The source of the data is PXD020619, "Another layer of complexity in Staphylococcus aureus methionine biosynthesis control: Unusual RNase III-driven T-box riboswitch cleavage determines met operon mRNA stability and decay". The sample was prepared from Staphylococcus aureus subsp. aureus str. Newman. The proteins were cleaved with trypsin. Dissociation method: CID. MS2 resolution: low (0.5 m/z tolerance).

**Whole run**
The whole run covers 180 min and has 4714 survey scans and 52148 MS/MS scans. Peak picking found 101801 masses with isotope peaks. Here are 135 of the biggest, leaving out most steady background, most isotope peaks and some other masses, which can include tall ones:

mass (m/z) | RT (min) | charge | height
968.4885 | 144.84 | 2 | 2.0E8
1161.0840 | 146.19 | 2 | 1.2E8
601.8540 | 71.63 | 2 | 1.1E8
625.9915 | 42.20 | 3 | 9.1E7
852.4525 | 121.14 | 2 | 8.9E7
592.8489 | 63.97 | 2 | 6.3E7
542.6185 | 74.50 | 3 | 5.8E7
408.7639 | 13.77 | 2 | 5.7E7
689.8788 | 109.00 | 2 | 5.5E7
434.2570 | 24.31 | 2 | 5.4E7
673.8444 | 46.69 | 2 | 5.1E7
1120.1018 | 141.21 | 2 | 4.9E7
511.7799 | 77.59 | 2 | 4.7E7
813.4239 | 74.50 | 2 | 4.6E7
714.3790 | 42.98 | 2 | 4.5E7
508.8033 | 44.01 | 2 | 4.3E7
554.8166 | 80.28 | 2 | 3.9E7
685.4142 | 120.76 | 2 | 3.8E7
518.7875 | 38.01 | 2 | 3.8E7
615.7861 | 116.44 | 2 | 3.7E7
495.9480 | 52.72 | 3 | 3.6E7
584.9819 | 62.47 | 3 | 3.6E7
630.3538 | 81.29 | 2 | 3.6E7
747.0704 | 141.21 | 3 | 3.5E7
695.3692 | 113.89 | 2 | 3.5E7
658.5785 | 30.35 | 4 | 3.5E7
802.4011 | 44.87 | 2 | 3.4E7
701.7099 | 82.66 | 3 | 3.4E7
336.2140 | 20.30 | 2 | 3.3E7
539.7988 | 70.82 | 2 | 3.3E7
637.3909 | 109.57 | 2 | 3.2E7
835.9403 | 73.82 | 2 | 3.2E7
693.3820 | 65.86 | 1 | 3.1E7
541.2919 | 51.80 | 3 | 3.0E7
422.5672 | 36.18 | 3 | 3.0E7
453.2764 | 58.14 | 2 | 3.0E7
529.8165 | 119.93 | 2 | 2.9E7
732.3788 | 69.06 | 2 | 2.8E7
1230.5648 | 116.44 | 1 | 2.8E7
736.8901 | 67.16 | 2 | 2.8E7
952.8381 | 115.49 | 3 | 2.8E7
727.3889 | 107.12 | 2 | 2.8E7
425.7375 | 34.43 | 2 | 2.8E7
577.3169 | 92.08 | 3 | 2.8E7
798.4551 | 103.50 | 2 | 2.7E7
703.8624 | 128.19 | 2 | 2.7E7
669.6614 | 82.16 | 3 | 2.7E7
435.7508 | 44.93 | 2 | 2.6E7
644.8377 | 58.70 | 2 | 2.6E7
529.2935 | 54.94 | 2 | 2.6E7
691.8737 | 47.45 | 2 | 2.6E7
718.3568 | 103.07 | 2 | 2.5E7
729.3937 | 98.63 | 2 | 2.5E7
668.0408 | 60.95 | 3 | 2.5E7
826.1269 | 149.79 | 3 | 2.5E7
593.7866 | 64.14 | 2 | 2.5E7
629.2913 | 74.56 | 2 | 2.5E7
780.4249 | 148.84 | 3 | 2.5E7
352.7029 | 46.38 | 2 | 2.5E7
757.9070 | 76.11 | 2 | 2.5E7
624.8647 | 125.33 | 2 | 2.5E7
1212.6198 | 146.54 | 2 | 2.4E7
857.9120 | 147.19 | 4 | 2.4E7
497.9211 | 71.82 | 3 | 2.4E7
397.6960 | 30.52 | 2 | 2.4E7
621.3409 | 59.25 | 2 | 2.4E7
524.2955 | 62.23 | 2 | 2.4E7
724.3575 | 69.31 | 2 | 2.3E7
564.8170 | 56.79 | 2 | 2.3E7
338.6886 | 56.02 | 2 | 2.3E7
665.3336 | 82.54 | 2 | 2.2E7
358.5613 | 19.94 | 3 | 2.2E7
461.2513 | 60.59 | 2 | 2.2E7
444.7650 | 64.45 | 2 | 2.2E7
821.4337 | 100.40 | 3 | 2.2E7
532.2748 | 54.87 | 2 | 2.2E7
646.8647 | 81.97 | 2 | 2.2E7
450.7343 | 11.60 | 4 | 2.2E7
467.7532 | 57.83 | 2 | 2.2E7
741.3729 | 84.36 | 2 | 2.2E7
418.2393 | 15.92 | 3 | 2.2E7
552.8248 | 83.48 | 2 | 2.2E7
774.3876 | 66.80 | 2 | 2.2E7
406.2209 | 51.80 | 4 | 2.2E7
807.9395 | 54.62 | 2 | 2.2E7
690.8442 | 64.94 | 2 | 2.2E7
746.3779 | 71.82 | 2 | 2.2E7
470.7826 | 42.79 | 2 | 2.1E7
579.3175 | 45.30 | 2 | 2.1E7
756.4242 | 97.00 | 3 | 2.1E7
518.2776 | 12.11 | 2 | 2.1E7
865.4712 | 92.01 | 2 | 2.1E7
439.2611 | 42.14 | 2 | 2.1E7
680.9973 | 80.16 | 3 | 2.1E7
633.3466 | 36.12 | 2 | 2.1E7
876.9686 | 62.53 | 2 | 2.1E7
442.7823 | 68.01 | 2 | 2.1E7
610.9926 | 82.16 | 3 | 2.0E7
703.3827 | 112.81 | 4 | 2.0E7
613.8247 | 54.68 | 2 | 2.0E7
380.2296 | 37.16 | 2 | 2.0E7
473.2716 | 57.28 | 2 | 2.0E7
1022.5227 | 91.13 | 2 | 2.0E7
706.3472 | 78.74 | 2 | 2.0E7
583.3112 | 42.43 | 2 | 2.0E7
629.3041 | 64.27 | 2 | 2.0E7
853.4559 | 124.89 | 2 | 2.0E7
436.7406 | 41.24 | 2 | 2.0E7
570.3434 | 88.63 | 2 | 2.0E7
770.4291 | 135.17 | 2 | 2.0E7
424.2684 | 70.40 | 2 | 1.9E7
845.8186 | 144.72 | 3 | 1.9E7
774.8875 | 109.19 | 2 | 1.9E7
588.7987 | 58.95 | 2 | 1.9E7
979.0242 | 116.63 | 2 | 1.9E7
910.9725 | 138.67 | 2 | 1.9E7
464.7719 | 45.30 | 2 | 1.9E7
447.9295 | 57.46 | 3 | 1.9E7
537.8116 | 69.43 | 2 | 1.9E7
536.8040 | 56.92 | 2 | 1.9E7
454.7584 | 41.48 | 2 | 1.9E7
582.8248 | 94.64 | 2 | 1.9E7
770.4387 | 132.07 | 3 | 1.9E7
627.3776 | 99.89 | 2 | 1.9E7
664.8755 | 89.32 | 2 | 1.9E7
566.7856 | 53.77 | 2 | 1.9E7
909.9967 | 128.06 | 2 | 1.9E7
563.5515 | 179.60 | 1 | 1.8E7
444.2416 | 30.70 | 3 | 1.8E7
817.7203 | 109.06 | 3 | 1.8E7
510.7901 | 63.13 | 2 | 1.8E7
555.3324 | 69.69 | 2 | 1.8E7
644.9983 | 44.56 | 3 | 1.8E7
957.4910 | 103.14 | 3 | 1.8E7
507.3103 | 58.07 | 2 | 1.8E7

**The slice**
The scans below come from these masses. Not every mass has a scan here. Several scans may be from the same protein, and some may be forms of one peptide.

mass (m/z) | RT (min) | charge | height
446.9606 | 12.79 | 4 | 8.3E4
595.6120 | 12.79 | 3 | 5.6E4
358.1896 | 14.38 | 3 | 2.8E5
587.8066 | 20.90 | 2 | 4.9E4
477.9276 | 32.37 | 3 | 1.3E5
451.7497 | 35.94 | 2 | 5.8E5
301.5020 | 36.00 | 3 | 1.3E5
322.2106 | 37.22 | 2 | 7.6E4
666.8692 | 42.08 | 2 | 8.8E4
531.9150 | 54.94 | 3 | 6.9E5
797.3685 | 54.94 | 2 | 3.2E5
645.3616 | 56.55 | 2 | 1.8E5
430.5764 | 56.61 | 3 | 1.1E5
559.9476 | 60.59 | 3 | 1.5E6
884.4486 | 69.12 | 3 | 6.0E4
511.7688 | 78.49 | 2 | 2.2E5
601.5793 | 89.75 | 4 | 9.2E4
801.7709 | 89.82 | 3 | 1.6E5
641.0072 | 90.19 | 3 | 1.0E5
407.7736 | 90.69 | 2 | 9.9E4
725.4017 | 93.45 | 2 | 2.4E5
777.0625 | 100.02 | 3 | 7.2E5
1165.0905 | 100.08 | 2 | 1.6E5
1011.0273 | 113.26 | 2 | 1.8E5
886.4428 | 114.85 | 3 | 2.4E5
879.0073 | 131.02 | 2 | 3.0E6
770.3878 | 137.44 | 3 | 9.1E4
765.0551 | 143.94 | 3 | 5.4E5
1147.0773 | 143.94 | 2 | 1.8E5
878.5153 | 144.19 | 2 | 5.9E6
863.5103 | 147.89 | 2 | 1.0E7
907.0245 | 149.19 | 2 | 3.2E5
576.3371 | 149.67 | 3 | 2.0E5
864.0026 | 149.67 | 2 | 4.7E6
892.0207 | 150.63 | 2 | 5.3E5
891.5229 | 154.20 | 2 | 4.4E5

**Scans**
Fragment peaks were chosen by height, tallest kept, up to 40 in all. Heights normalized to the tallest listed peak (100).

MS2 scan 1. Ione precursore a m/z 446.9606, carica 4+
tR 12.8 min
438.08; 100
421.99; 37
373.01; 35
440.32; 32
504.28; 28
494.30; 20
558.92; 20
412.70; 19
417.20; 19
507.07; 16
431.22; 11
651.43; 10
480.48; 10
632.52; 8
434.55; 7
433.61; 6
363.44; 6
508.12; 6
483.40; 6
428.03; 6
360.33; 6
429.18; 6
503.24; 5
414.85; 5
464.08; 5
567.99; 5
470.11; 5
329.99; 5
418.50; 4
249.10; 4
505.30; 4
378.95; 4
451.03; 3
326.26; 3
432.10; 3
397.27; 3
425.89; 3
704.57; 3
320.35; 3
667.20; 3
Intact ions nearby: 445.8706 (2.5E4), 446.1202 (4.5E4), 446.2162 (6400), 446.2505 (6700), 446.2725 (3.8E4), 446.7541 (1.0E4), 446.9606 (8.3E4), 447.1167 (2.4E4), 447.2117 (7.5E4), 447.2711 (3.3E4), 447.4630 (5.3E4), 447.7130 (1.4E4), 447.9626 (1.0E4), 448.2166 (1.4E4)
Peptide: EHANRYPHEFSGGQR
Match probability: 99%
Source protein: Oligopeptide ABC transporter, ATP-binding protein (oppF, A0A0H3KBU5)
Fragment annotation: y5 = 504.28 | b8-H2O^2 = 494.30 | b9-H2O^2 = 558.92 | y4 = 417.20 | y13^3 = 507.07 | y6 = 651.43 | y3 = 360.33 | b8^2 = 503.24 | b9^2 = 567.99 | b2-H2O = 249.10 | y5 iso1 = 505.30

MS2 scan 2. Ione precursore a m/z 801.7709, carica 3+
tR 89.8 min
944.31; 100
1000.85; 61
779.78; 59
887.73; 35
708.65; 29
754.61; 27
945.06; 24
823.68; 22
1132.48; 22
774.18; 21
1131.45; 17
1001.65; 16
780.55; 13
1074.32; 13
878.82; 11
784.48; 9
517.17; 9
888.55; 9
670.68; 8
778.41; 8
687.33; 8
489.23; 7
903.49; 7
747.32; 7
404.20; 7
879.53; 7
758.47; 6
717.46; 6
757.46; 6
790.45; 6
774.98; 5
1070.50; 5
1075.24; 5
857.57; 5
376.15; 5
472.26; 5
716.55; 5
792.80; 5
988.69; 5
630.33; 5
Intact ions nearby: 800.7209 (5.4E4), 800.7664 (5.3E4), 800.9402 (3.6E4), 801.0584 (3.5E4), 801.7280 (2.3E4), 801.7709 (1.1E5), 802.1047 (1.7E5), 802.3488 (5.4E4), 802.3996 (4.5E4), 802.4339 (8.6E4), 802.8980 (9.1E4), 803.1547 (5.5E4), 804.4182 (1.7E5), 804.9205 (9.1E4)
Peptide: AAGGFIIQVMPGAKDETISKLEK
Match probability: 90%
Source protein: 33 kDa chaperonin (hslO, A6QEG4)
Fragment annotation: y17^2 or b19^2 = 944.31 | y18^2 = 1000.85 | y16^2 = 887.73 | y13^2 = 708.65 | y21^3 = 754.61 | y15^2 = 823.68 | y14^2 = 774.18 | y21^2 = 1131.45 | y19^2 = 1074.32 | y16-H2O^2 or y16-NH3^2 = 878.82 | b16-H2O^2 = 784.48 | y4 or b6 = 517.17 | a6 = 489.23 | b5 = 404.20 | b8 = 758.47 | y6 = 717.46 | b9 = 857.57 | a5 = 376.15 | y19^3 = 716.55 | b7 = 630.33

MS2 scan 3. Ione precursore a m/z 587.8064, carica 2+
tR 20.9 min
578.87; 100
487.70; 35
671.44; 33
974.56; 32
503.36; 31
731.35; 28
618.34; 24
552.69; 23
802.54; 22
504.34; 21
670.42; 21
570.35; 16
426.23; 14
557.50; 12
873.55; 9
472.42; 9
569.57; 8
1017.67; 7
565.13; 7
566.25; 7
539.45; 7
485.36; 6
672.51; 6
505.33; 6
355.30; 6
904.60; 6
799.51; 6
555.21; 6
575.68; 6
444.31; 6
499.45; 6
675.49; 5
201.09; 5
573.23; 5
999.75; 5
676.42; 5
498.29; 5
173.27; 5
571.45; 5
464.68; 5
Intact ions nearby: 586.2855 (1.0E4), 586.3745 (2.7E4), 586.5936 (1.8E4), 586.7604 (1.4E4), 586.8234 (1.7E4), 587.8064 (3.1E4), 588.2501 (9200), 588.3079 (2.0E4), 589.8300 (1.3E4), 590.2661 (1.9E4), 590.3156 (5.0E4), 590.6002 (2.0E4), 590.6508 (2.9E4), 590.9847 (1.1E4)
Peptide: TVTAAINNDGAK
Match probability: 99%
Source protein: Phenol-soluble modulin beta 1 (NWMN_1084, A0A0H3KCA8)
Fragment annotation: precursor-H2O^2 = 578.87 | y10^2 = 487.70 | b7 = 671.44 | y10 = 974.56 | y7 = 731.35 | y6 = 618.34 | y8 = 802.54 | y5 = 504.34 | b5-H2O = 426.23 | b6 = 557.50 | y9 = 873.55 | b6-H2O = 539.45 | b7 iso1 = 672.51 | y5 iso1 = 505.33 | b4-H2O = 355.30 | b5 = 444.31 | a2 = 173.27

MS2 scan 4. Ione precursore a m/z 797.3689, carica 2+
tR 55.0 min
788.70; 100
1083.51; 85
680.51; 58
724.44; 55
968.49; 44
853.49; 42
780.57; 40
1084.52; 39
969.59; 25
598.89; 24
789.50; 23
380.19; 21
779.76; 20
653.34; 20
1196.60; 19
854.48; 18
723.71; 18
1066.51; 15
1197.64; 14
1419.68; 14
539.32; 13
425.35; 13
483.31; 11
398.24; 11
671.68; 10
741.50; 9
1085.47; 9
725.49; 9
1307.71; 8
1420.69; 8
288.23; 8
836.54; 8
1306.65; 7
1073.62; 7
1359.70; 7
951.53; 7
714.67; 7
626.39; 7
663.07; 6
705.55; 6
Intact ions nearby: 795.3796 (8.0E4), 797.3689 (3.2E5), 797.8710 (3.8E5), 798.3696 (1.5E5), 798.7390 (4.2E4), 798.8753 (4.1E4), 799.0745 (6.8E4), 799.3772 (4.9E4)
Peptide: FSYIDDEANNHLR
Match probability: 99%
Source protein: Oligopeptide ABC transporter, ATP-binding protein (oppF, A0A0H3KBU5)
Fragment annotation: precursor-H2O^2 = 788.70 | y9 = 1083.51 | y11^2 = 680.51 | y6 = 724.44 | y8 = 968.49 | y7 = 853.49 | y9 iso1 = 1084.52 | y8 iso1 = 969.59 | y10^2 = 598.89 | b3-H2O = 380.19 | y5 = 653.34 | y10 = 1196.60 | y7 iso1 = 854.48 | y9-NH3 = 1066.51 | y10 iso1 = 1197.64 | b12 = 1419.68 | y4 = 539.32 | y3 = 425.35 | a4 = 483.31 | b3 = 398.24 | b6 = 741.50 | y6 iso1 = 725.49 | b12 iso1 = 1420.69 | y2 = 288.23 | y7-NH3 = 836.54 | b11 = 1306.65 | y11 = 1359.70 | y8-NH3 = 951.53 | b5 = 626.39

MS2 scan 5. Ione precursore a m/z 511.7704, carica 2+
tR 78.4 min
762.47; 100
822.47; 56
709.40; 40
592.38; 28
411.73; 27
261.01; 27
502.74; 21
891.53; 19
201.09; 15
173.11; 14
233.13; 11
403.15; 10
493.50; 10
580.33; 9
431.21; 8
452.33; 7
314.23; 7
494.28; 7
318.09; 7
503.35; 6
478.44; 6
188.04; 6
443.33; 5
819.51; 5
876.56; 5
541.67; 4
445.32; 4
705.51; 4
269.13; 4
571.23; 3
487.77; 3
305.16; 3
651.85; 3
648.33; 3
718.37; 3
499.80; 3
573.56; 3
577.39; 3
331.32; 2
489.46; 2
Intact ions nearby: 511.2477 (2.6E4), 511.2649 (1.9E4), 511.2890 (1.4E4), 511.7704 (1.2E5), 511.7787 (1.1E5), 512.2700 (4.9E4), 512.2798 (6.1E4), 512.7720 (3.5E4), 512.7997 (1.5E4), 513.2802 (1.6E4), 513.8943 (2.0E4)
Peptide: MEGLFNAIK
Match probability: 99%
Source protein: Phenol-soluble modulin beta 1 (NWMN_1084, A0A0H3KCA8)
Fragment annotation: y7 = 762.47 | y5 = 592.38 | b2 = 261.01 | precursor-H2O^2 = 502.74 | y8 = 891.53 | a2 = 233.13 | a4 = 403.15 | b4 = 431.21 | y3-NH3 = 314.23 | b3 = 318.09 | b8 = 876.56 | y4 = 445.32 | y6 = 705.51 | y3 = 331.32

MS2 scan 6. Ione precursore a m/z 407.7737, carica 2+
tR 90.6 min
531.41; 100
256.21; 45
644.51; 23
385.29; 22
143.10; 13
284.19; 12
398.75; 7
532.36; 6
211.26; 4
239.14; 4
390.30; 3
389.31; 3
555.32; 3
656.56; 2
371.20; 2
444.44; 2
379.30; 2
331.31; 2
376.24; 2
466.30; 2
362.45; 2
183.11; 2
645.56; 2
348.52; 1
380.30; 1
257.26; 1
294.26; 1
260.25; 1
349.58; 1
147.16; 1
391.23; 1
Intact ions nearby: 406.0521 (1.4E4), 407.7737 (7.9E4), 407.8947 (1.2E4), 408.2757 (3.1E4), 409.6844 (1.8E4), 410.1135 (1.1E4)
Peptide: LKEIIAK
Match probability: 30%
Other contenders: [Acetyl]-KLTVLAK (confidence 25%)
The evidence is split between these peptides.
Fragment annotation for the first candidate: precursor-H2O^2 = 398.75 | y5-H2O = 555.32 | b3 = 371.20 | y4 = 444.44

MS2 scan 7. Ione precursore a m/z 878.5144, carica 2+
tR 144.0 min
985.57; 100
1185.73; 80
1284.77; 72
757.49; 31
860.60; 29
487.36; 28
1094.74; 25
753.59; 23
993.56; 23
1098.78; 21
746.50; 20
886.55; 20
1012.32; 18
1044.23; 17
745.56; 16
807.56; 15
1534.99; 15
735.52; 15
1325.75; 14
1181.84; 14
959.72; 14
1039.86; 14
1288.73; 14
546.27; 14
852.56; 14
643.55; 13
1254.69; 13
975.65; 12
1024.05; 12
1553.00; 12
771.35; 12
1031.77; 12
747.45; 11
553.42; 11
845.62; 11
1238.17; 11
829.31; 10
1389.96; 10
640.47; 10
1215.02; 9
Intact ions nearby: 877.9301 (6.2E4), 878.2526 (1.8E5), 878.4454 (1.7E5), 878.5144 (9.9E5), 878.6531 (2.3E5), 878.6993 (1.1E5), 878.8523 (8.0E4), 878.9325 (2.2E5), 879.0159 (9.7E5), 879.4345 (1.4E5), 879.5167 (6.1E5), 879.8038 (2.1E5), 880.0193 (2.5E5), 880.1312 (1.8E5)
Peptide: LGTSIVSIVENGVGLLGK
Match probability: 99%
Source protein: Phenol-soluble modulin beta 1 (NWMN_1084, A0A0H3KCA8)
Fragment annotation: y10 = 985.57 | y12 = 1185.73 | y13 = 1284.77 | y8 = 757.49 | y5 = 487.36 | b8-H2O = 753.59 | y11 = 1098.78 | y9 = 886.55 | b16-H2O = 1534.99 | b9-H2O = 852.56 | y7 = 643.55 | b16 = 1553.00 | b8 = 771.35 | b6-H2O = 553.42 | b7-H2O = 640.47

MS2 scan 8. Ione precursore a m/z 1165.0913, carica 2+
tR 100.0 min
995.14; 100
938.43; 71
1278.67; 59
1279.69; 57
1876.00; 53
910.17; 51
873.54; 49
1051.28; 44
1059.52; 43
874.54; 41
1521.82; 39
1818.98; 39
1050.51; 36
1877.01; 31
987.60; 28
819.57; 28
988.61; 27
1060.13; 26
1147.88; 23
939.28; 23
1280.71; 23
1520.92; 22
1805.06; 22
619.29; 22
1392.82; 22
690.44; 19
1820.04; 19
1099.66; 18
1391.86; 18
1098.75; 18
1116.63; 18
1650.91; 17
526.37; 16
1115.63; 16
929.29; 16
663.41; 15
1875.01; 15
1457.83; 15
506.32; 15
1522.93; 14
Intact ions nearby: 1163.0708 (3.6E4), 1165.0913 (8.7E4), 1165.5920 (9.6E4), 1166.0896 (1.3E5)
Peptide: IVEIGPAEEIYQNPLHDYTK
Match probability: 90%
Source protein: Oligopeptide ABC transporter, ATP-binding protein (oppF, A0A0H3KBU5)
Fragment annotation: b9 = 938.43 | y10 = 1278.67 | y10 iso1 = 1279.69 | y7 = 873.54 | y8 = 987.60 | b9 iso1 = 939.28 | y12 = 1520.92 | y19-H2O^2 = 1099.66 | y11 = 1391.86 | y4 = 526.37 | y9 = 1115.63 | y16-H2O^2 = 929.29 | y5 = 663.41 | y16 = 1875.01

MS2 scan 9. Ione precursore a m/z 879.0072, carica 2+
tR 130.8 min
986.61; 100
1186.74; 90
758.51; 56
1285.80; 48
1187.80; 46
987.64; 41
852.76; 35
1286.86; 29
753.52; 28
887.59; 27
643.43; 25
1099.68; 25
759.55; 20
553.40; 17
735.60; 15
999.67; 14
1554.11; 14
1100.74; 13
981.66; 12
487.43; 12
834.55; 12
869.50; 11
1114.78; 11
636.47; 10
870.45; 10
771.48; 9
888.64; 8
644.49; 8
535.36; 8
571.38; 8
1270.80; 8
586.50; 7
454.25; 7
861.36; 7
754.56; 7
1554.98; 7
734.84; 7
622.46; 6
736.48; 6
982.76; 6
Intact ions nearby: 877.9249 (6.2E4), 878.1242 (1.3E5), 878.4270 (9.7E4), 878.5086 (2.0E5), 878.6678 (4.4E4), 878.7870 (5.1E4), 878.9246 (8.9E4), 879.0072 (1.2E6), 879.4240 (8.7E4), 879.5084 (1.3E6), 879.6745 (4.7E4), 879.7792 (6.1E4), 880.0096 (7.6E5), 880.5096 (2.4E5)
Relative to scan 7, the neutral mass is about 0.99 Da heavier. The peaks in common include that scan's b8, y5 and y7.
Peptide: LGTSIVSIVEN[Deamidated]GVGLLGK
Match probability: 98%
Source protein: Phenol-soluble modulin beta 1 (NWMN_1084, A0A0H3KCA8)
Fragment annotation: y10 = 986.61 | y12 = 1186.74 | y8 = 758.51 | y13 = 1285.80 | y12 iso1 = 1187.80 | y10 iso1 = 987.64 | y13 iso1 = 1286.86 | b8-H2O = 753.52 | y9 = 887.59 | y7 = 643.43 | y11 = 1099.68 | y8 iso1 = 759.55 | b6-H2O = 553.40 | b10 = 999.67 | y11 iso1 = 1100.74 | b10-H2O = 981.66 | y5 = 487.43 | y9-H2O = 869.50 | b11 = 1114.78 | b8 = 771.48 | y9 iso1 = 888.64 | y7 iso1 = 644.49 | b6 = 571.38 | b13 = 1270.80 | y6 = 586.50 | b5-H2O = 454.25 | b8-H2O iso1 = 754.56 | b10-H2O iso1 = 982.76

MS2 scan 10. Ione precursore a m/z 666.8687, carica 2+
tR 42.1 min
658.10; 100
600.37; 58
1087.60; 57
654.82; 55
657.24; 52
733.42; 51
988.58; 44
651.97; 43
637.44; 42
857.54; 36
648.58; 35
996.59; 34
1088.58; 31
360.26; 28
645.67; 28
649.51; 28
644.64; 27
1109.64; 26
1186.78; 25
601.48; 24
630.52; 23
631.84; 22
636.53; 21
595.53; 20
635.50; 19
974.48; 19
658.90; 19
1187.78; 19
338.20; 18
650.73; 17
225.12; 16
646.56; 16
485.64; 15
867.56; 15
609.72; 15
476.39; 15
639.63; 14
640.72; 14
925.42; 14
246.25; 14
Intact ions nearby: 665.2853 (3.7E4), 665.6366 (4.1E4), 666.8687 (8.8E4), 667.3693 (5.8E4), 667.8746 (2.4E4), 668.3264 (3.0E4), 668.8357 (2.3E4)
Peptide: RAVGTN[Deamidated]GSIMVVK
Match probability: 98%
Source protein: 33 kDa chaperonin (hslO, A6QEG4)
Fragment annotation: precursor-H2O^2 = 658.10 | b6 = 600.37 | b11 = 1087.60 | y7 = 733.42 | b10 = 988.58 | b9 = 857.54 | b11 iso1 = 1088.58 | b12 = 1186.78 | b6 iso1 = 601.48 | b12 iso1 = 1187.78 | y4 = 476.39 | y2 = 246.25

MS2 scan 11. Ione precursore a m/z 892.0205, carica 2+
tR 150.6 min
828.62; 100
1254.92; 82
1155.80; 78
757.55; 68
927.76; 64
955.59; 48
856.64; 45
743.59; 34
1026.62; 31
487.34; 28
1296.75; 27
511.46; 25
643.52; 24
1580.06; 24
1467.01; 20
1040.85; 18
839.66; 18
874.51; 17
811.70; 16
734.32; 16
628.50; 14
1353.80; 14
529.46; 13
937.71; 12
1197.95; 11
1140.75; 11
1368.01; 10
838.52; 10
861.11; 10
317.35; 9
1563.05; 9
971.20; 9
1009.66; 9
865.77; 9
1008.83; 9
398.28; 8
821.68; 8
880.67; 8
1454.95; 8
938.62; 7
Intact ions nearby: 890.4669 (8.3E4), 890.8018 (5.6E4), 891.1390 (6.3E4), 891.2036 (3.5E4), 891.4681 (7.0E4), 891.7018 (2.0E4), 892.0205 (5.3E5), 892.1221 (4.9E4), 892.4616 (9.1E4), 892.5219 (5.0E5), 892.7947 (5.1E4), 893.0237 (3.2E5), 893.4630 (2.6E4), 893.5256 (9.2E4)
Peptide: [Carbamidomethyl]-LGTSIVDIVANGVGLLGK
Match probability: 65%
Source protein: a variant or close relative of Phenol-soluble modulin beta 1 (NWMN_1084, A0A0H3KCA8), if the peptide is right
Fragment annotation: y9 = 828.62 | y13 = 1254.92 | y12 = 1155.80 | y8 = 757.55 | y10 = 927.76 | b9 = 955.59 | b8 = 856.64 | b7 = 743.59 | b10 = 1026.62 | y5 = 487.34 | b13 = 1296.75 | b5-H2O = 511.46 | y7 = 643.52 | b16 = 1580.06 | b15 = 1467.01 | y11 = 1040.85 | y9-NH3 = 811.70 | b6 = 628.50 | b14 = 1353.80 | b5 = 529.46 | b9-H2O = 937.71 | b12 = 1197.95 | b11 = 1140.75 | y14 = 1368.01 | b8-H2O = 838.52 | y3 = 317.35 | b16-NH3 = 1563.05 | b10-H2O = 1008.83 | b4-H2O = 398.28 | y15 = 1454.95 | b9-H2O iso1 = 938.62

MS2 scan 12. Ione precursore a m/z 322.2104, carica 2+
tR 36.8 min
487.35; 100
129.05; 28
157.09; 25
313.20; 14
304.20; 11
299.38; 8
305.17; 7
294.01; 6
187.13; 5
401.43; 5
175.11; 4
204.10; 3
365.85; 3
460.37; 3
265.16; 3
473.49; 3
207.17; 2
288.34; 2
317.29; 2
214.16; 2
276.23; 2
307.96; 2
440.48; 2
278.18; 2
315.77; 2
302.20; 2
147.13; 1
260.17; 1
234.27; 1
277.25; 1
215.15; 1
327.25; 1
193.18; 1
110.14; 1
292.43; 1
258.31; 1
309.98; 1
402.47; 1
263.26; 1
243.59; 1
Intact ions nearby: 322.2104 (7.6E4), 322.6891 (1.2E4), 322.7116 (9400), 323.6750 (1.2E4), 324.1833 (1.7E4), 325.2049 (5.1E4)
Peptide: GVGLLGK
Match probability: 99%
Source protein: Phenol-soluble modulin beta 1 (NWMN_1084, A0A0H3KCA8)
Fragment annotation: y5 = 487.35 | a2 or y1-H2O = 129.05 | b2 = 157.09 | precursor-H2O^2 = 313.20 | y2-NH3 = 187.13 | y2 = 204.10 | y3 = 317.29

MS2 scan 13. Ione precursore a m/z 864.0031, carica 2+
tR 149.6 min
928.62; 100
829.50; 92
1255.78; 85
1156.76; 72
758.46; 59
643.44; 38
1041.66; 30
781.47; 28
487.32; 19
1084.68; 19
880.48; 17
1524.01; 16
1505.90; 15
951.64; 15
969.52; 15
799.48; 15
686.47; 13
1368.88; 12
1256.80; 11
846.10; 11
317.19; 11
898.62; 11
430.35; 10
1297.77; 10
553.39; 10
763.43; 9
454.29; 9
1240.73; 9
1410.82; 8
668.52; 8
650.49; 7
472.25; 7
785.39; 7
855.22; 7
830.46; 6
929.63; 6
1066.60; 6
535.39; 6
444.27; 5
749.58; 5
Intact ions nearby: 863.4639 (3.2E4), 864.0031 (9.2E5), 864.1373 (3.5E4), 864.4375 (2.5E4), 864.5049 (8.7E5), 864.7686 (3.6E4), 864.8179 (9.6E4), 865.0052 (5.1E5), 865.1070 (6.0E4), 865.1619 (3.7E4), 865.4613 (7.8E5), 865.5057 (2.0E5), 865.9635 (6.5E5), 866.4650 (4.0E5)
Compared with scan 12, the neutral mass is about 1083.59 Da heavier. Shared peaks include scan 12's y3 and y5. Moved by the same mass: scan 12's b2 to 1240.73 (b13 here).
Peptide: LGTSIVDIVAN[Deamidated]GVGLLGK
Match probability: 99%
Source protein: a variant or close relative of Phenol-soluble modulin beta 1 (NWMN_1084, A0A0H3KCA8)
Fragment annotation: y10 = 928.62 | y9 = 829.50 | y13 = 1255.78 | y12 = 1156.76 | y8 = 758.46 | y7 = 643.44 | y11 = 1041.66 | b8-H2O = 781.47 | y5 = 487.32 | b11 = 1084.68 | b9-H2O = 880.48 | b16 = 1524.01 | b16-H2O = 1505.90 | b10-H2O = 951.64 | b10 = 969.52 | b8 = 799.48 | b7 = 686.47 | y14 = 1368.88 | y13 iso1 = 1256.80 | y3 = 317.19 | b9 = 898.62 | y4 = 430.35 | b14 = 1297.77 | b6-H2O = 553.39 | b5-H2O = 454.29 | b13 = 1240.73 | b15 = 1410.82 | b7-H2O = 668.52 | b5 = 472.25 | precursor-H2O^2 = 855.22 | y9 iso1 = 830.46 | y10 iso1 = 929.63 | b11-H2O = 1066.60 | a5 = 444.27

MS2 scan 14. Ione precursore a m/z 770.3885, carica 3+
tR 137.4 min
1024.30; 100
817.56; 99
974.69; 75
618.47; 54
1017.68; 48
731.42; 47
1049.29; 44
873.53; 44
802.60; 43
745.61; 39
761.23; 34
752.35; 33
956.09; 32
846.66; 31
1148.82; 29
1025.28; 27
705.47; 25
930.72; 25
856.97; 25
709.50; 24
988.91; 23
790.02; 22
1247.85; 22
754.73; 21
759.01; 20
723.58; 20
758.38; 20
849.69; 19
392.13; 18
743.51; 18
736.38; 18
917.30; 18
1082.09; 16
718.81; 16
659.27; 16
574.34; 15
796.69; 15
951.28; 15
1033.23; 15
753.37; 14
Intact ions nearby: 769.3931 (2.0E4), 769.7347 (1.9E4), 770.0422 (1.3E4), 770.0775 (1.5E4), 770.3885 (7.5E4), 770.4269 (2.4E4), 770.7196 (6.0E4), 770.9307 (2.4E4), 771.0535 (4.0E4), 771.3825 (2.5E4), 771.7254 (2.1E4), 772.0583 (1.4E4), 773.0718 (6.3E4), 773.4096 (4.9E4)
Relative to scan 3, this peptide measures about 1134.55 Da heavier. Recurring here: that scan's y6, y7, y8, y9 and y10.
Peptide: M[Oxidation]EGLFNAIKDTVTAAINNDGAK
Match probability: 90%
Source protein: Phenol-soluble modulin beta 1 (NWMN_1084, A0A0H3KCA8)
Fragment annotation: y10 = 974.69 | y6 = 618.47 | y7 = 731.42 | y9 = 873.53 | y8 = 802.60 | b14-H2O^2 = 745.61 | b16^2 = 846.66 | y14^2 = 709.50 | y19^2 = 988.91 | b15^2 = 790.02 | b14^2 = 754.73 | y17-H2O^2 = 849.69

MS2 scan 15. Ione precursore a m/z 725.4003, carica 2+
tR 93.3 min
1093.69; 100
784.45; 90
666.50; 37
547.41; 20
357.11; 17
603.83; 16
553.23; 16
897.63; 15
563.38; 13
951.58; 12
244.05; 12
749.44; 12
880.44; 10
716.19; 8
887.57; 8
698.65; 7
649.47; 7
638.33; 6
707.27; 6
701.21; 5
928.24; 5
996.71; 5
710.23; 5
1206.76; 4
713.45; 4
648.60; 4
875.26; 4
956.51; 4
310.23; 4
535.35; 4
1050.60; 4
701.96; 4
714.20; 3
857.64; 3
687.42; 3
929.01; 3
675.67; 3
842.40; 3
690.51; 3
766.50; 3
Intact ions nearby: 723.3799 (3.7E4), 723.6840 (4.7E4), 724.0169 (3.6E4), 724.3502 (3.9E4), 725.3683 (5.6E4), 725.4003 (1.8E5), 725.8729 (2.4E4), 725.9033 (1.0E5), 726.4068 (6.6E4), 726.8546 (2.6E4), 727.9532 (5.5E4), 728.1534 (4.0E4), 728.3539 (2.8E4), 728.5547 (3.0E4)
Peptide: not identified

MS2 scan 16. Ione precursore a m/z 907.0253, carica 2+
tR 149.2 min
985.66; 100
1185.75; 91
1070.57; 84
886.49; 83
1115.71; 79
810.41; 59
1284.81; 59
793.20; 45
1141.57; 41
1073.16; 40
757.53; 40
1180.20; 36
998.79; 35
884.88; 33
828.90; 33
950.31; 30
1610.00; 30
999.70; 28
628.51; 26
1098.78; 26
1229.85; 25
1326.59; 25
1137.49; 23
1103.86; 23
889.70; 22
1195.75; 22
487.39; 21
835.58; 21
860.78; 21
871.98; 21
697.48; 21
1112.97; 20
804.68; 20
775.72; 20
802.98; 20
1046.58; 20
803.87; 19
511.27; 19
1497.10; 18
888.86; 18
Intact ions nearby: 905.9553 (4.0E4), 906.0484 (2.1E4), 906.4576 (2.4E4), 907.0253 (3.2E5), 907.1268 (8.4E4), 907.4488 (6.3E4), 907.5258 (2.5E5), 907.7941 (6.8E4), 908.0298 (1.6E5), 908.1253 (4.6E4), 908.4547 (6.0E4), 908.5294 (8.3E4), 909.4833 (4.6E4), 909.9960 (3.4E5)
Relative to scan 7, this peptide measures about 57.02 Da heavier. Shared peaks include that scan's y5, y8, y9, y10, y11, y12 and y13. Moved by the same mass: that scan's b16 to 1610.00.
Peptide: [Carbamidomethyl]-LGTSIVSIVENGVGLLGK
Match probability: 55%
Source protein: Phenol-soluble modulin beta 1 (NWMN_1084, A0A0H3KCA8), if the peptide is right
Fragment annotation: y10 = 985.66 | y12 = 1185.75 | y9 = 886.49 | y13 = 1284.81 | y8 = 757.53 | b16 = 1610.00 | b6 = 628.51 | y11 = 1098.78 | y5 = 487.39 | b7-H2O = 697.48 | b5-H2O = 511.27

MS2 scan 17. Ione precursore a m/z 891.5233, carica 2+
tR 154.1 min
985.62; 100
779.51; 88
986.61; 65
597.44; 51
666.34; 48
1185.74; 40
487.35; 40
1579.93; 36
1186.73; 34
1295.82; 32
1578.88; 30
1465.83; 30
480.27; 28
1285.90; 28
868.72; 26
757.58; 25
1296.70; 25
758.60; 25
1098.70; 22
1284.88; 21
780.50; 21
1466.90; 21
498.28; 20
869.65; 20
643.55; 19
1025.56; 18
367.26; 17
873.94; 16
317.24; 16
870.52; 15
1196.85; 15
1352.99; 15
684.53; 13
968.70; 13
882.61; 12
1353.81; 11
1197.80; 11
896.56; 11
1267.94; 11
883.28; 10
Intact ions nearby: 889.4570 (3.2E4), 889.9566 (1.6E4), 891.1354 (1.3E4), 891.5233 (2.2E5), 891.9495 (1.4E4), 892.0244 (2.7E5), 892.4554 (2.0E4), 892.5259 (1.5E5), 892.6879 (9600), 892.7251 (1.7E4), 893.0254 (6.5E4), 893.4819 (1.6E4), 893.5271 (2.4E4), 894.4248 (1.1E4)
Against scan 7, this peptide measures about 26.02 Da heavier. Shared peaks include that scan's y5, y7, y8, y10, y11, y12 and y13. Moved by the same mass: scan 7's b16 to 1578.88.
Peptide: [Delta:H(2)C(2)]-LGTSIVSIVENGVGLLGK
Match probability: 90%
Source protein: Phenol-soluble modulin beta 1 (NWMN_1084, A0A0H3KCA8)
Fragment annotation: y10 = 985.62 | b8-H2O = 779.51 | y10 iso1 = 986.61 | b6 = 597.44 | b7-H2O = 666.34 | y12 = 1185.74 | y5 = 487.35 | b16 iso1 = 1579.93 | y12 iso1 = 1186.73 | b13 = 1295.82 | b16 = 1578.88 | b15 = 1465.83 | b5-H2O = 480.27 | y8 = 757.58 | b13 iso1 = 1296.70 | y11 = 1098.70 | y13 = 1284.88 | b8-H2O iso1 = 780.50 | b5 = 498.28 | y7 = 643.55 | b10 = 1025.56 | b4-H2O = 367.26 | y3 = 317.24 | b7 = 684.53 | precursor-H2O^2 = 882.61 | b9 = 896.56

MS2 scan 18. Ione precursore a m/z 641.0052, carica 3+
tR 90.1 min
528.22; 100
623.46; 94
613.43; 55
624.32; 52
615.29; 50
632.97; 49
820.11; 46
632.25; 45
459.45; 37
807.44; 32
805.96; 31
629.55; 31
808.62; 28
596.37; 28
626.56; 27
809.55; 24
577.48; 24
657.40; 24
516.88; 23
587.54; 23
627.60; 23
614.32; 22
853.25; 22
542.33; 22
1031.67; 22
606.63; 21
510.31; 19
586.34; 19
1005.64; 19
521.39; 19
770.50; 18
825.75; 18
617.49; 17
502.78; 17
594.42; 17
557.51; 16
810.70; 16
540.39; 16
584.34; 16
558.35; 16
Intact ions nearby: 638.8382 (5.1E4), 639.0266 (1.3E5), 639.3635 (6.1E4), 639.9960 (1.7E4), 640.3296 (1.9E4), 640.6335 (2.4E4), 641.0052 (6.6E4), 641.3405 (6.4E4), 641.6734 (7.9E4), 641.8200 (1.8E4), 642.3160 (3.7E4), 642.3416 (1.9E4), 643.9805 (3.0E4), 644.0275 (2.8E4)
Peptide: KIQMIFQDPYASLNPR
Match probability: 90%
Source protein: Oligopeptide ABC transporter, ATP-binding protein (oppF, A0A0H3KBU5)
Fragment annotation: b10^2 = 632.97 | y7 = 820.11 | y8^2 = 459.45 | b5-H2O = 596.37 | y6 = 657.40 | y9^2 = 516.88 | b9-H2O^2 = 542.33 | y5 = 586.34 | b14^2 = 825.75 | b8^2 = 502.78

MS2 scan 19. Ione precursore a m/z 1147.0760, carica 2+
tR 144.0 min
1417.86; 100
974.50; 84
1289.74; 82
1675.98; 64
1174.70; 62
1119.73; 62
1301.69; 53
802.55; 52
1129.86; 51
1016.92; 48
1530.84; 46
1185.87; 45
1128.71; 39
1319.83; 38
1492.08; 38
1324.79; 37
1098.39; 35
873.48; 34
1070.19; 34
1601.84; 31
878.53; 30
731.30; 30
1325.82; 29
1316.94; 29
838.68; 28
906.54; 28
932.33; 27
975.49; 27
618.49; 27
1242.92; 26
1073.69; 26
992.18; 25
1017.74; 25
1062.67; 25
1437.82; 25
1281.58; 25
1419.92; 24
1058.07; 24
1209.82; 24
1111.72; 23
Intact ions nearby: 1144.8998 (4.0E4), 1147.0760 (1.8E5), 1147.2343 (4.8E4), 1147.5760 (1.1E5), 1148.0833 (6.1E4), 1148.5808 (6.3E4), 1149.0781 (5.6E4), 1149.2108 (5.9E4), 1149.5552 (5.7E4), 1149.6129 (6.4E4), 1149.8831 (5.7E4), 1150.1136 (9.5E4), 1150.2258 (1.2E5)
Against scan 14, this peptide measures about 16.01 Da lighter. Recurring here: that scan's y6, y7, y8, y9 and y10. Shifted by that mass, divided by the ion's charge: scan 14's b16^2 to 838.68.
Peptide: MEGLFNAIKDTVTAAINNDGAK
Match probability: 99%
Source protein: Phenol-soluble modulin beta 1 (NWMN_1084, A0A0H3KCA8)
Fragment annotation: y14 = 1417.86 | y10 = 974.50 | y13 = 1289.74 | b16 = 1675.98 | y12 = 1174.70 | b10 = 1119.73 | b12-H2O = 1301.69 | y8 = 802.55 | y15 = 1530.84 | b12 = 1319.83 | b14 = 1492.08 | y9 = 873.48 | y16 = 1601.84 | y7 = 731.30 | b16^2 = 838.68 | y18^2 = 932.33 | y10 iso1 = 975.49 | y6 = 618.49 | y11 = 1073.69

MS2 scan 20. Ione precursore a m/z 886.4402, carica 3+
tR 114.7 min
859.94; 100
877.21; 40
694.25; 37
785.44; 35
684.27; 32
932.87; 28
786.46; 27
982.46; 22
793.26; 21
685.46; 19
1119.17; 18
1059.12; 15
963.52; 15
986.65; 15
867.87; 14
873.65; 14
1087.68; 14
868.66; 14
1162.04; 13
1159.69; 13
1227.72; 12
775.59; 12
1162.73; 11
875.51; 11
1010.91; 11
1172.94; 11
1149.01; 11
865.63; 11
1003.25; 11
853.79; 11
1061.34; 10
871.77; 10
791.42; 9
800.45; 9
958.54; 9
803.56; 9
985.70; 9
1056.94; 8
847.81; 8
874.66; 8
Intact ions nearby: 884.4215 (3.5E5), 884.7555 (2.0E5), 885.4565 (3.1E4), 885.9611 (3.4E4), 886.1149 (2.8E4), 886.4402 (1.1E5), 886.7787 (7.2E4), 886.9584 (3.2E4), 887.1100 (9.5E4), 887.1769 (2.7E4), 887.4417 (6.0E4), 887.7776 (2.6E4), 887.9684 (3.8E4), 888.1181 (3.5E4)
Peptide: AIENISFDIYKGETLGLVGESGC[Carbamidomethyl]GK
Match probability: 90%
Source protein: Oligopeptide ABC transporter, ATP-binding protein (oppF, A0A0H3KBU5)
Fragment annotation: y7 = 694.25 | b18^2 = 982.46 | y8 = 793.26 | b21^2 = 1119.17 | y20^2 = 1059.12 | y10 = 963.52 | b23^2 = 1227.72 | y22^2 = 1172.94 | b14^2 = 791.42

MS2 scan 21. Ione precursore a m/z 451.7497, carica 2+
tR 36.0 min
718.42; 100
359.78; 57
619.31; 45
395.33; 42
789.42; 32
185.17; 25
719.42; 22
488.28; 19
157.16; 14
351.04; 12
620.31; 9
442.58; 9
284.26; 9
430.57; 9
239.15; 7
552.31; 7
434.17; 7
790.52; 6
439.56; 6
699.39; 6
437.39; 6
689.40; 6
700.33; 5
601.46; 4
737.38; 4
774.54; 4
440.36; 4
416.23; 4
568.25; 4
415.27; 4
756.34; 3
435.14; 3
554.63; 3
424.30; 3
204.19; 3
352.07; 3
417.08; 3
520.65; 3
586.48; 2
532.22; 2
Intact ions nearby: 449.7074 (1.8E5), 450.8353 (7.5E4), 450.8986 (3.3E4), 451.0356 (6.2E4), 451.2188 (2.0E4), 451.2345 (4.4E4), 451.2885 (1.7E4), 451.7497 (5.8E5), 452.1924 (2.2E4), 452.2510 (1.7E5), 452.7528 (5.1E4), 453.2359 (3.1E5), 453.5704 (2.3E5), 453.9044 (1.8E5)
Peptide: IAVMHFGK
Match probability: 99%
Source protein: Oligopeptide ABC transporter, ATP-binding protein (oppF, A0A0H3KBU5)
Fragment annotation: y6 = 718.42 | y6^2 = 359.78 | y5 = 619.31 | y7^2 = 395.33 | y7 = 789.42 | b2 = 185.17 | y6 iso1 = 719.42 | y4 = 488.28 | a2 = 157.16 | y5 iso1 = 620.31 | precursor-H2O^2 = 442.58 | b3 = 284.26 | b5 = 552.31 | y7 iso1 = 790.52 | b6 = 699.39 | b4 = 415.27 | b7 = 756.34 | y2 = 204.19

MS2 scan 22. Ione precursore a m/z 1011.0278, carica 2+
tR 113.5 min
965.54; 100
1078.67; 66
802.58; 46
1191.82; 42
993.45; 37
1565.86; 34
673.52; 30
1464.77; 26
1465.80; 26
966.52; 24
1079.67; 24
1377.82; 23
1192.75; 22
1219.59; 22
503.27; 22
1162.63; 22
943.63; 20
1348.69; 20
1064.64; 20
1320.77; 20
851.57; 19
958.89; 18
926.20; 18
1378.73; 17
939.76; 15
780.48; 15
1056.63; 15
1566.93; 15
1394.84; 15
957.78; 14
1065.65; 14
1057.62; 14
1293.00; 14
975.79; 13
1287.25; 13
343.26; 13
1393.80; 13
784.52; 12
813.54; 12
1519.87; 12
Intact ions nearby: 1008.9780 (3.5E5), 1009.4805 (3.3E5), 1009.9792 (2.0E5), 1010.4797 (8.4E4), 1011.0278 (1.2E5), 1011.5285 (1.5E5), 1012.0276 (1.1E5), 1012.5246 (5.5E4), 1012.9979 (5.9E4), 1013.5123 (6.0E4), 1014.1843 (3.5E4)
Peptide: LNDITSGEILYEGIDIQK
Match probability: 99%
Source protein: Oligopeptide ABC transporter, ATP-binding protein (oppF, A0A0H3KBU5)
Fragment annotation: y8 = 965.54 | y9 = 1078.67 | y7 = 802.58 | y10 = 1191.82 | y14 = 1565.86 | y6 = 673.52 | y13 = 1464.77 | y13 iso1 = 1465.80 | y8 iso1 = 966.52 | y9 iso1 = 1079.67 | y12 = 1377.82 | y10 iso1 = 1192.75 | b11 = 1219.59 | y4 = 503.27 | b9 = 943.63 | b12 = 1348.69 | y11 = 1320.77 | y12 iso1 = 1378.73 | b10 = 1056.63 | y14 iso1 = 1566.93 | b3 = 343.26 | y7-H2O = 784.52 | b8-NH3 = 813.54

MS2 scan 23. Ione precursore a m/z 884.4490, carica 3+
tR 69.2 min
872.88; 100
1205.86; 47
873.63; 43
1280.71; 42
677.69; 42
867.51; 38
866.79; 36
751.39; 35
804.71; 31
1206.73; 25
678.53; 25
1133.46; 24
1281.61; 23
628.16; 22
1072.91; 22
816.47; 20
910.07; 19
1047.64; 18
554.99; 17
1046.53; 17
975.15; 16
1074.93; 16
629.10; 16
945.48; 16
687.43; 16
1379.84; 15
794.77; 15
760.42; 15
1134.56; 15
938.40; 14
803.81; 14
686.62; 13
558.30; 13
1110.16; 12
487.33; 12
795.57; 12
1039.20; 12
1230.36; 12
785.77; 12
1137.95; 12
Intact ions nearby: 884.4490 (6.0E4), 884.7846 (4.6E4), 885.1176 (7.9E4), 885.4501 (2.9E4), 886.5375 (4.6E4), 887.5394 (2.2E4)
Peptide: QLHEIRPNHFVFSTEEEAAQLR
Match probability: 99%
Source protein: Oligopeptide ABC transporter, ATP-binding protein (oppF, A0A0H3KBU5)
Fragment annotation: y20^2 = 1205.86 | y11 = 1280.71 | y17^3 or b11-H2O^2 = 677.69 | b12-H2O^2 or b12-NH3^2 = 751.39 | y10 = 1133.46 | y11 iso1 = 1281.61 | y18^2 = 1072.91 | y7 = 816.47 | b17^2 = 1047.64 | y9 = 1046.53 | y8 = 945.48 | y6 = 687.43 | y12 = 1379.84 | y10 iso1 = 1134.56 | y16^2 = 938.40 | b11^2 = 686.62 | y5 = 558.30 | y4 = 487.33 | b21-H2O^2 = 1230.36

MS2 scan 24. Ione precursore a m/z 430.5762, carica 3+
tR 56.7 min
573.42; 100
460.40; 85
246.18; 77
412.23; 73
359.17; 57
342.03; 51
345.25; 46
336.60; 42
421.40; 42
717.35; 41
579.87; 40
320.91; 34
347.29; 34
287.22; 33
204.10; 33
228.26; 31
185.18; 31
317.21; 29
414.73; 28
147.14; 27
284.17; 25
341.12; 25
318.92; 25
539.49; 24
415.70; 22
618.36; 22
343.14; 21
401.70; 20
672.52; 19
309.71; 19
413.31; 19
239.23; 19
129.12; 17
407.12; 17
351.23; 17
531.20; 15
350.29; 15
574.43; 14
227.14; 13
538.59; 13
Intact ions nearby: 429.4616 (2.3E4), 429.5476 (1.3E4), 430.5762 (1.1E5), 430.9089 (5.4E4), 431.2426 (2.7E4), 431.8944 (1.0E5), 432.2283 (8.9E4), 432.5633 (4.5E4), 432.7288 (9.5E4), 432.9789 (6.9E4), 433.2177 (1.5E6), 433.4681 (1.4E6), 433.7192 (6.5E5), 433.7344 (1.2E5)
Peptide: MKNDEVLLSIK
Match probability: 99%
Source protein: Oligopeptide ABC transporter, ATP-binding protein (oppF, A0A0H3KBU5)
Fragment annotation: y5 = 573.42 | y4 = 460.40 | b6^2 = 359.17 | y6^2 = 336.60 | b6 = 717.35 | y10^2 = 579.87 | y3 = 347.29 | y5^2 = 287.22 | y1 = 147.14 | b5 = 618.36 | y7^2 = 401.70 | y6 = 672.52 | b5^2 = 309.71 | y1-H2O = 129.12 | b6-H2O^2 = 350.29 | y5 iso1 = 574.43

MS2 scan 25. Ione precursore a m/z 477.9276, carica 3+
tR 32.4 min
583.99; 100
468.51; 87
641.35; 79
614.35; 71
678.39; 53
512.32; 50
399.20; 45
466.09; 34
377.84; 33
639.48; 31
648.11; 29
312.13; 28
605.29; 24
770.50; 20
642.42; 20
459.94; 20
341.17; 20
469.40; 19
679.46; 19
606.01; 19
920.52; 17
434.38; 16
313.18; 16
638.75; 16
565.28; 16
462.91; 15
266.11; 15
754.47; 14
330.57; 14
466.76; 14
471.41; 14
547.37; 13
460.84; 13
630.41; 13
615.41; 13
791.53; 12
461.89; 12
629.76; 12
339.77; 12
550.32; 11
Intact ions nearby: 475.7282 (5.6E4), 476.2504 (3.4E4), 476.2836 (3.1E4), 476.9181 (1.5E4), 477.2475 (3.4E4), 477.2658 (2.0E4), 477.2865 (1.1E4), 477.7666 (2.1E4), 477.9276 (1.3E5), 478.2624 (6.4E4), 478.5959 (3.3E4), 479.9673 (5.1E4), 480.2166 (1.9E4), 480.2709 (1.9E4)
Peptide: HQPTTLIEISHR
Match probability: 99%
Source protein: Uncharacterized HTH-type transcriptional regulator SAV2265 (SAV2265, P62086)
Fragment annotation: y10^2 = 583.99 | y5 = 641.35 | b6 = 678.39 | y4 = 512.32 | y3 = 399.20 | y6^2 = 377.84 | y11^2 = 648.11 | y2 = 312.13 | y5 iso1 = 642.42 | b6 iso1 = 679.46 | b8 = 920.52 | y7^2 = 434.38 | b5 = 565.28 | b2 = 266.11 | y6 = 754.47 | b5-H2O = 547.37 | b7 = 791.53 | b6^2 = 339.77

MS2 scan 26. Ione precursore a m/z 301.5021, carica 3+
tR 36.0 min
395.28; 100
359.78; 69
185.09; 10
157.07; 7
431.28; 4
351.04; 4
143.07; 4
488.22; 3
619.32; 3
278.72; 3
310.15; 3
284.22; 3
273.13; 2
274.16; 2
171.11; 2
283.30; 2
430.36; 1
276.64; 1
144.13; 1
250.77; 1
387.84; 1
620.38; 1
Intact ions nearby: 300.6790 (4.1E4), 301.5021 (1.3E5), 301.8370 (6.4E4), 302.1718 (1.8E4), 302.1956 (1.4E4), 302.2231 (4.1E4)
The same neutral mass as scan 21, in a different charge state and at about the same time. The peaks in common include scan 21's b2, b3, y4, y5, y6^2 and y7^2.
Peptide: IAVMHFGK
Match probability: 99%
Source protein: Oligopeptide ABC transporter, ATP-binding protein (oppF, A0A0H3KBU5)
Fragment annotation: y7^2 = 395.28 | y6^2 = 359.78 | b2 = 185.09 | a2 = 157.07 | y4 = 488.22 | y5 = 619.32 | y5^2 = 310.15 | b3 = 284.22 | y5 iso1 = 620.38

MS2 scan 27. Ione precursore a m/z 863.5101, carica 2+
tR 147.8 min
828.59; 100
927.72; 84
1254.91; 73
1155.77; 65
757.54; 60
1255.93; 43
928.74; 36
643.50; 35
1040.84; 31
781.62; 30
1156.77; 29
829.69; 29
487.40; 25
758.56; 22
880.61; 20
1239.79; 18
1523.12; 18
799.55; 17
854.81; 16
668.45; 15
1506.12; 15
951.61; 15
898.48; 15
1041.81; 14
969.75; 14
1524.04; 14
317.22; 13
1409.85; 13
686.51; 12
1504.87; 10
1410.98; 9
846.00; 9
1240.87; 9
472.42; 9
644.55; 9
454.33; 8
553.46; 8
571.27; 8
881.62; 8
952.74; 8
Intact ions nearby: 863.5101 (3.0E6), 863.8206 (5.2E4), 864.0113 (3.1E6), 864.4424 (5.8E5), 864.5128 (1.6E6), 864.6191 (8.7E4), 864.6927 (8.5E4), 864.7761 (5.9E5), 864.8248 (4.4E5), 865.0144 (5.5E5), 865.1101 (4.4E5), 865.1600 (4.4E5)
Relative to scan 13, the neutral mass is about 0.99 Da lighter. The peaks in common include that scan's b5, b7, b8, b9, b10, y3, y5 and y7.
Peptide: LGTSIVDIVANGVGLLGK
Match probability: 99%
Source protein: a variant or close relative of Phenol-soluble modulin beta 1 (NWMN_1084, A0A0H3KCA8)
Fragment annotation: y9 = 828.59 | y10 = 927.72 | y13 = 1254.91 | y12 = 1155.77 | y8 = 757.54 | y13 iso1 = 1255.93 | y10 iso1 = 928.74 | y7 = 643.50 | y11 = 1040.84 | b8-H2O = 781.62 | y12 iso1 = 1156.77 | y9 iso1 = 829.69 | y5 = 487.40 | y8 iso1 = 758.56 | b9-H2O = 880.61 | b13 = 1239.79 | b16 = 1523.12 | b8 = 799.55 | precursor-H2O^2 = 854.81 | b7-H2O = 668.45 | b10-H2O = 951.61 | b9 = 898.48 | y11 iso1 = 1041.81 | b10 = 969.75 | b16 iso1 = 1524.04 | y3 = 317.22 | b15 = 1409.85 | b7 = 686.51 | b16-H2O = 1504.87 | b15 iso1 = 1410.98 | b13 iso1 = 1240.87 | b5 = 472.42 | y7 iso1 = 644.55 | b5-H2O = 454.33 | b6-H2O = 553.46 | b10-H2O iso1 = 952.74

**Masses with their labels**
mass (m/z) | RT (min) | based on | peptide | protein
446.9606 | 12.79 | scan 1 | EHANRYPHEFSGGQR | oppF
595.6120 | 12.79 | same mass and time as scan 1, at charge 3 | EHANRYPHEFSGGQR | oppF
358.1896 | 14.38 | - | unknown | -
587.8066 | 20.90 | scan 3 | TVTAAINNDGAK | Phenol-soluble modulin beta 1 (A0A0H3KCA8)
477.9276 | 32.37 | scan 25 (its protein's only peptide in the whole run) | HQPTTLIEISHR | SAV2265 (rests on one peptide)
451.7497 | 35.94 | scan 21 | IAVMHFGK | oppF
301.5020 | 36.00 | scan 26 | IAVMHFGK | oppF
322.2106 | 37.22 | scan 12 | GVGLLGK | Phenol-soluble modulin beta 1 (A0A0H3KCA8)
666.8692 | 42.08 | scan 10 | RAVGTN[Deamidated]GSIMVVK | hslO
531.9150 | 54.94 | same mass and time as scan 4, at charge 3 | FSYIDDEANNHLR | oppF
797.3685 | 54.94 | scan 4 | FSYIDDEANNHLR | oppF
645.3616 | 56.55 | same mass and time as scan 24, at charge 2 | MKNDEVLLSIK | oppF
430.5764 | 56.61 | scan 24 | MKNDEVLLSIK | oppF
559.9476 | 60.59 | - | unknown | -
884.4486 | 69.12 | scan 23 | QLHEIRPNHFVFSTEEEAAQLR | oppF
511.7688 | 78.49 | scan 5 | MEGLFNAIK | Phenol-soluble modulin beta 1 (A0A0H3KCA8)
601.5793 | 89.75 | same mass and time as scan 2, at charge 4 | AAGGFIIQVMPGAKDETISKLEK | hslO
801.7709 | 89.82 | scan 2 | AAGGFIIQVMPGAKDETISKLEK | hslO
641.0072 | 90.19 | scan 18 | KIQMIFQDPYASLNPR | oppF
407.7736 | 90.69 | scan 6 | LKEIIAK (only a guess) | -
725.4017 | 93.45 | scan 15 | unknown | -
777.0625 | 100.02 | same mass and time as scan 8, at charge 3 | IVEIGPAEEIYQNPLHDYTK | oppF
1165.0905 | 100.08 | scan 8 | IVEIGPAEEIYQNPLHDYTK | oppF
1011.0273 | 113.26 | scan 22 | LNDITSGEILYEGIDIQK | oppF
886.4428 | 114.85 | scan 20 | AIENISFDIYKGETLGLVGESGC[Carbamidomethyl]GK | oppF
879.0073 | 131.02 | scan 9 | LGTSIVSIVEN[Deamidated]GVGLLGK | Phenol-soluble modulin beta 1 (A0A0H3KCA8)
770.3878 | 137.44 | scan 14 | M[Oxidation]EGLFNAIKDTVTAAINNDGAK | Phenol-soluble modulin beta 1 (A0A0H3KCA8)
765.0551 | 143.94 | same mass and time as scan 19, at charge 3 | MEGLFNAIKDTVTAAINNDGAK | Phenol-soluble modulin beta 1 (A0A0H3KCA8)
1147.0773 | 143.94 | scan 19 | MEGLFNAIKDTVTAAINNDGAK | Phenol-soluble modulin beta 1 (A0A0H3KCA8)
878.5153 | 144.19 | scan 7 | LGTSIVSIVENGVGLLGK | Phenol-soluble modulin beta 1 (A0A0H3KCA8)
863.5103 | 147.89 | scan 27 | LGTSIVDIVANGVGLLGK | a variant or close relative of Phenol-soluble modulin beta 1 (A0A0H3KCA8)
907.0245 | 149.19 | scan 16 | [Carbamidomethyl]-LGTSIVSIVENGVGLLGK (uncertain) | Phenol-soluble modulin beta 1 (A0A0H3KCA8), if the peptide is right
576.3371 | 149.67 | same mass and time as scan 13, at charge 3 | LGTSIVDIVAN[Deamidated]GVGLLGK | a variant or close relative of Phenol-soluble modulin beta 1 (A0A0H3KCA8)
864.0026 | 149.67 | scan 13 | LGTSIVDIVAN[Deamidated]GVGLLGK | a variant or close relative of Phenol-soluble modulin beta 1 (A0A0H3KCA8)
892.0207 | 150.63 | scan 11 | [Carbamidomethyl]-LGTSIVDIVANGVGLLGK (uncertain) | a variant or close relative of Phenol-soluble modulin beta 1 (A0A0H3KCA8), if the peptide is right
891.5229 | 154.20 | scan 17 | [Delta:H(2)C(2)]-LGTSIVSIVENGVGLLGK | Phenol-soluble modulin beta 1 (A0A0H3KCA8)

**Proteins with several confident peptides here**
- Scans 1, 4, 8, 18, 20, 21, 22, 23, 24 and 26: 9 peptides of Oligopeptide ABC transporter, ATP-binding protein (oppF, A0A0H3KBU5). These scans cover residues 1-11, 27-51, 61-78, 91-106, 145-159, 224-251 and 271-305 of its 313 residues.
- Scans 2 and 10: 2 peptides of 33 kDa chaperonin (hslO, A6QEG4). These scans cover residues 110-122 and 173-195 of its 293 residues.
- Scans 3, 5, 7, 9, 12, 13, 14, 17, 19 and 27: 6 peptides of Phenol-soluble modulin beta 1 (NWMN_1084, A0A0H3KCA8) or of its close relatives. Scans 11 and 16 may belong here too.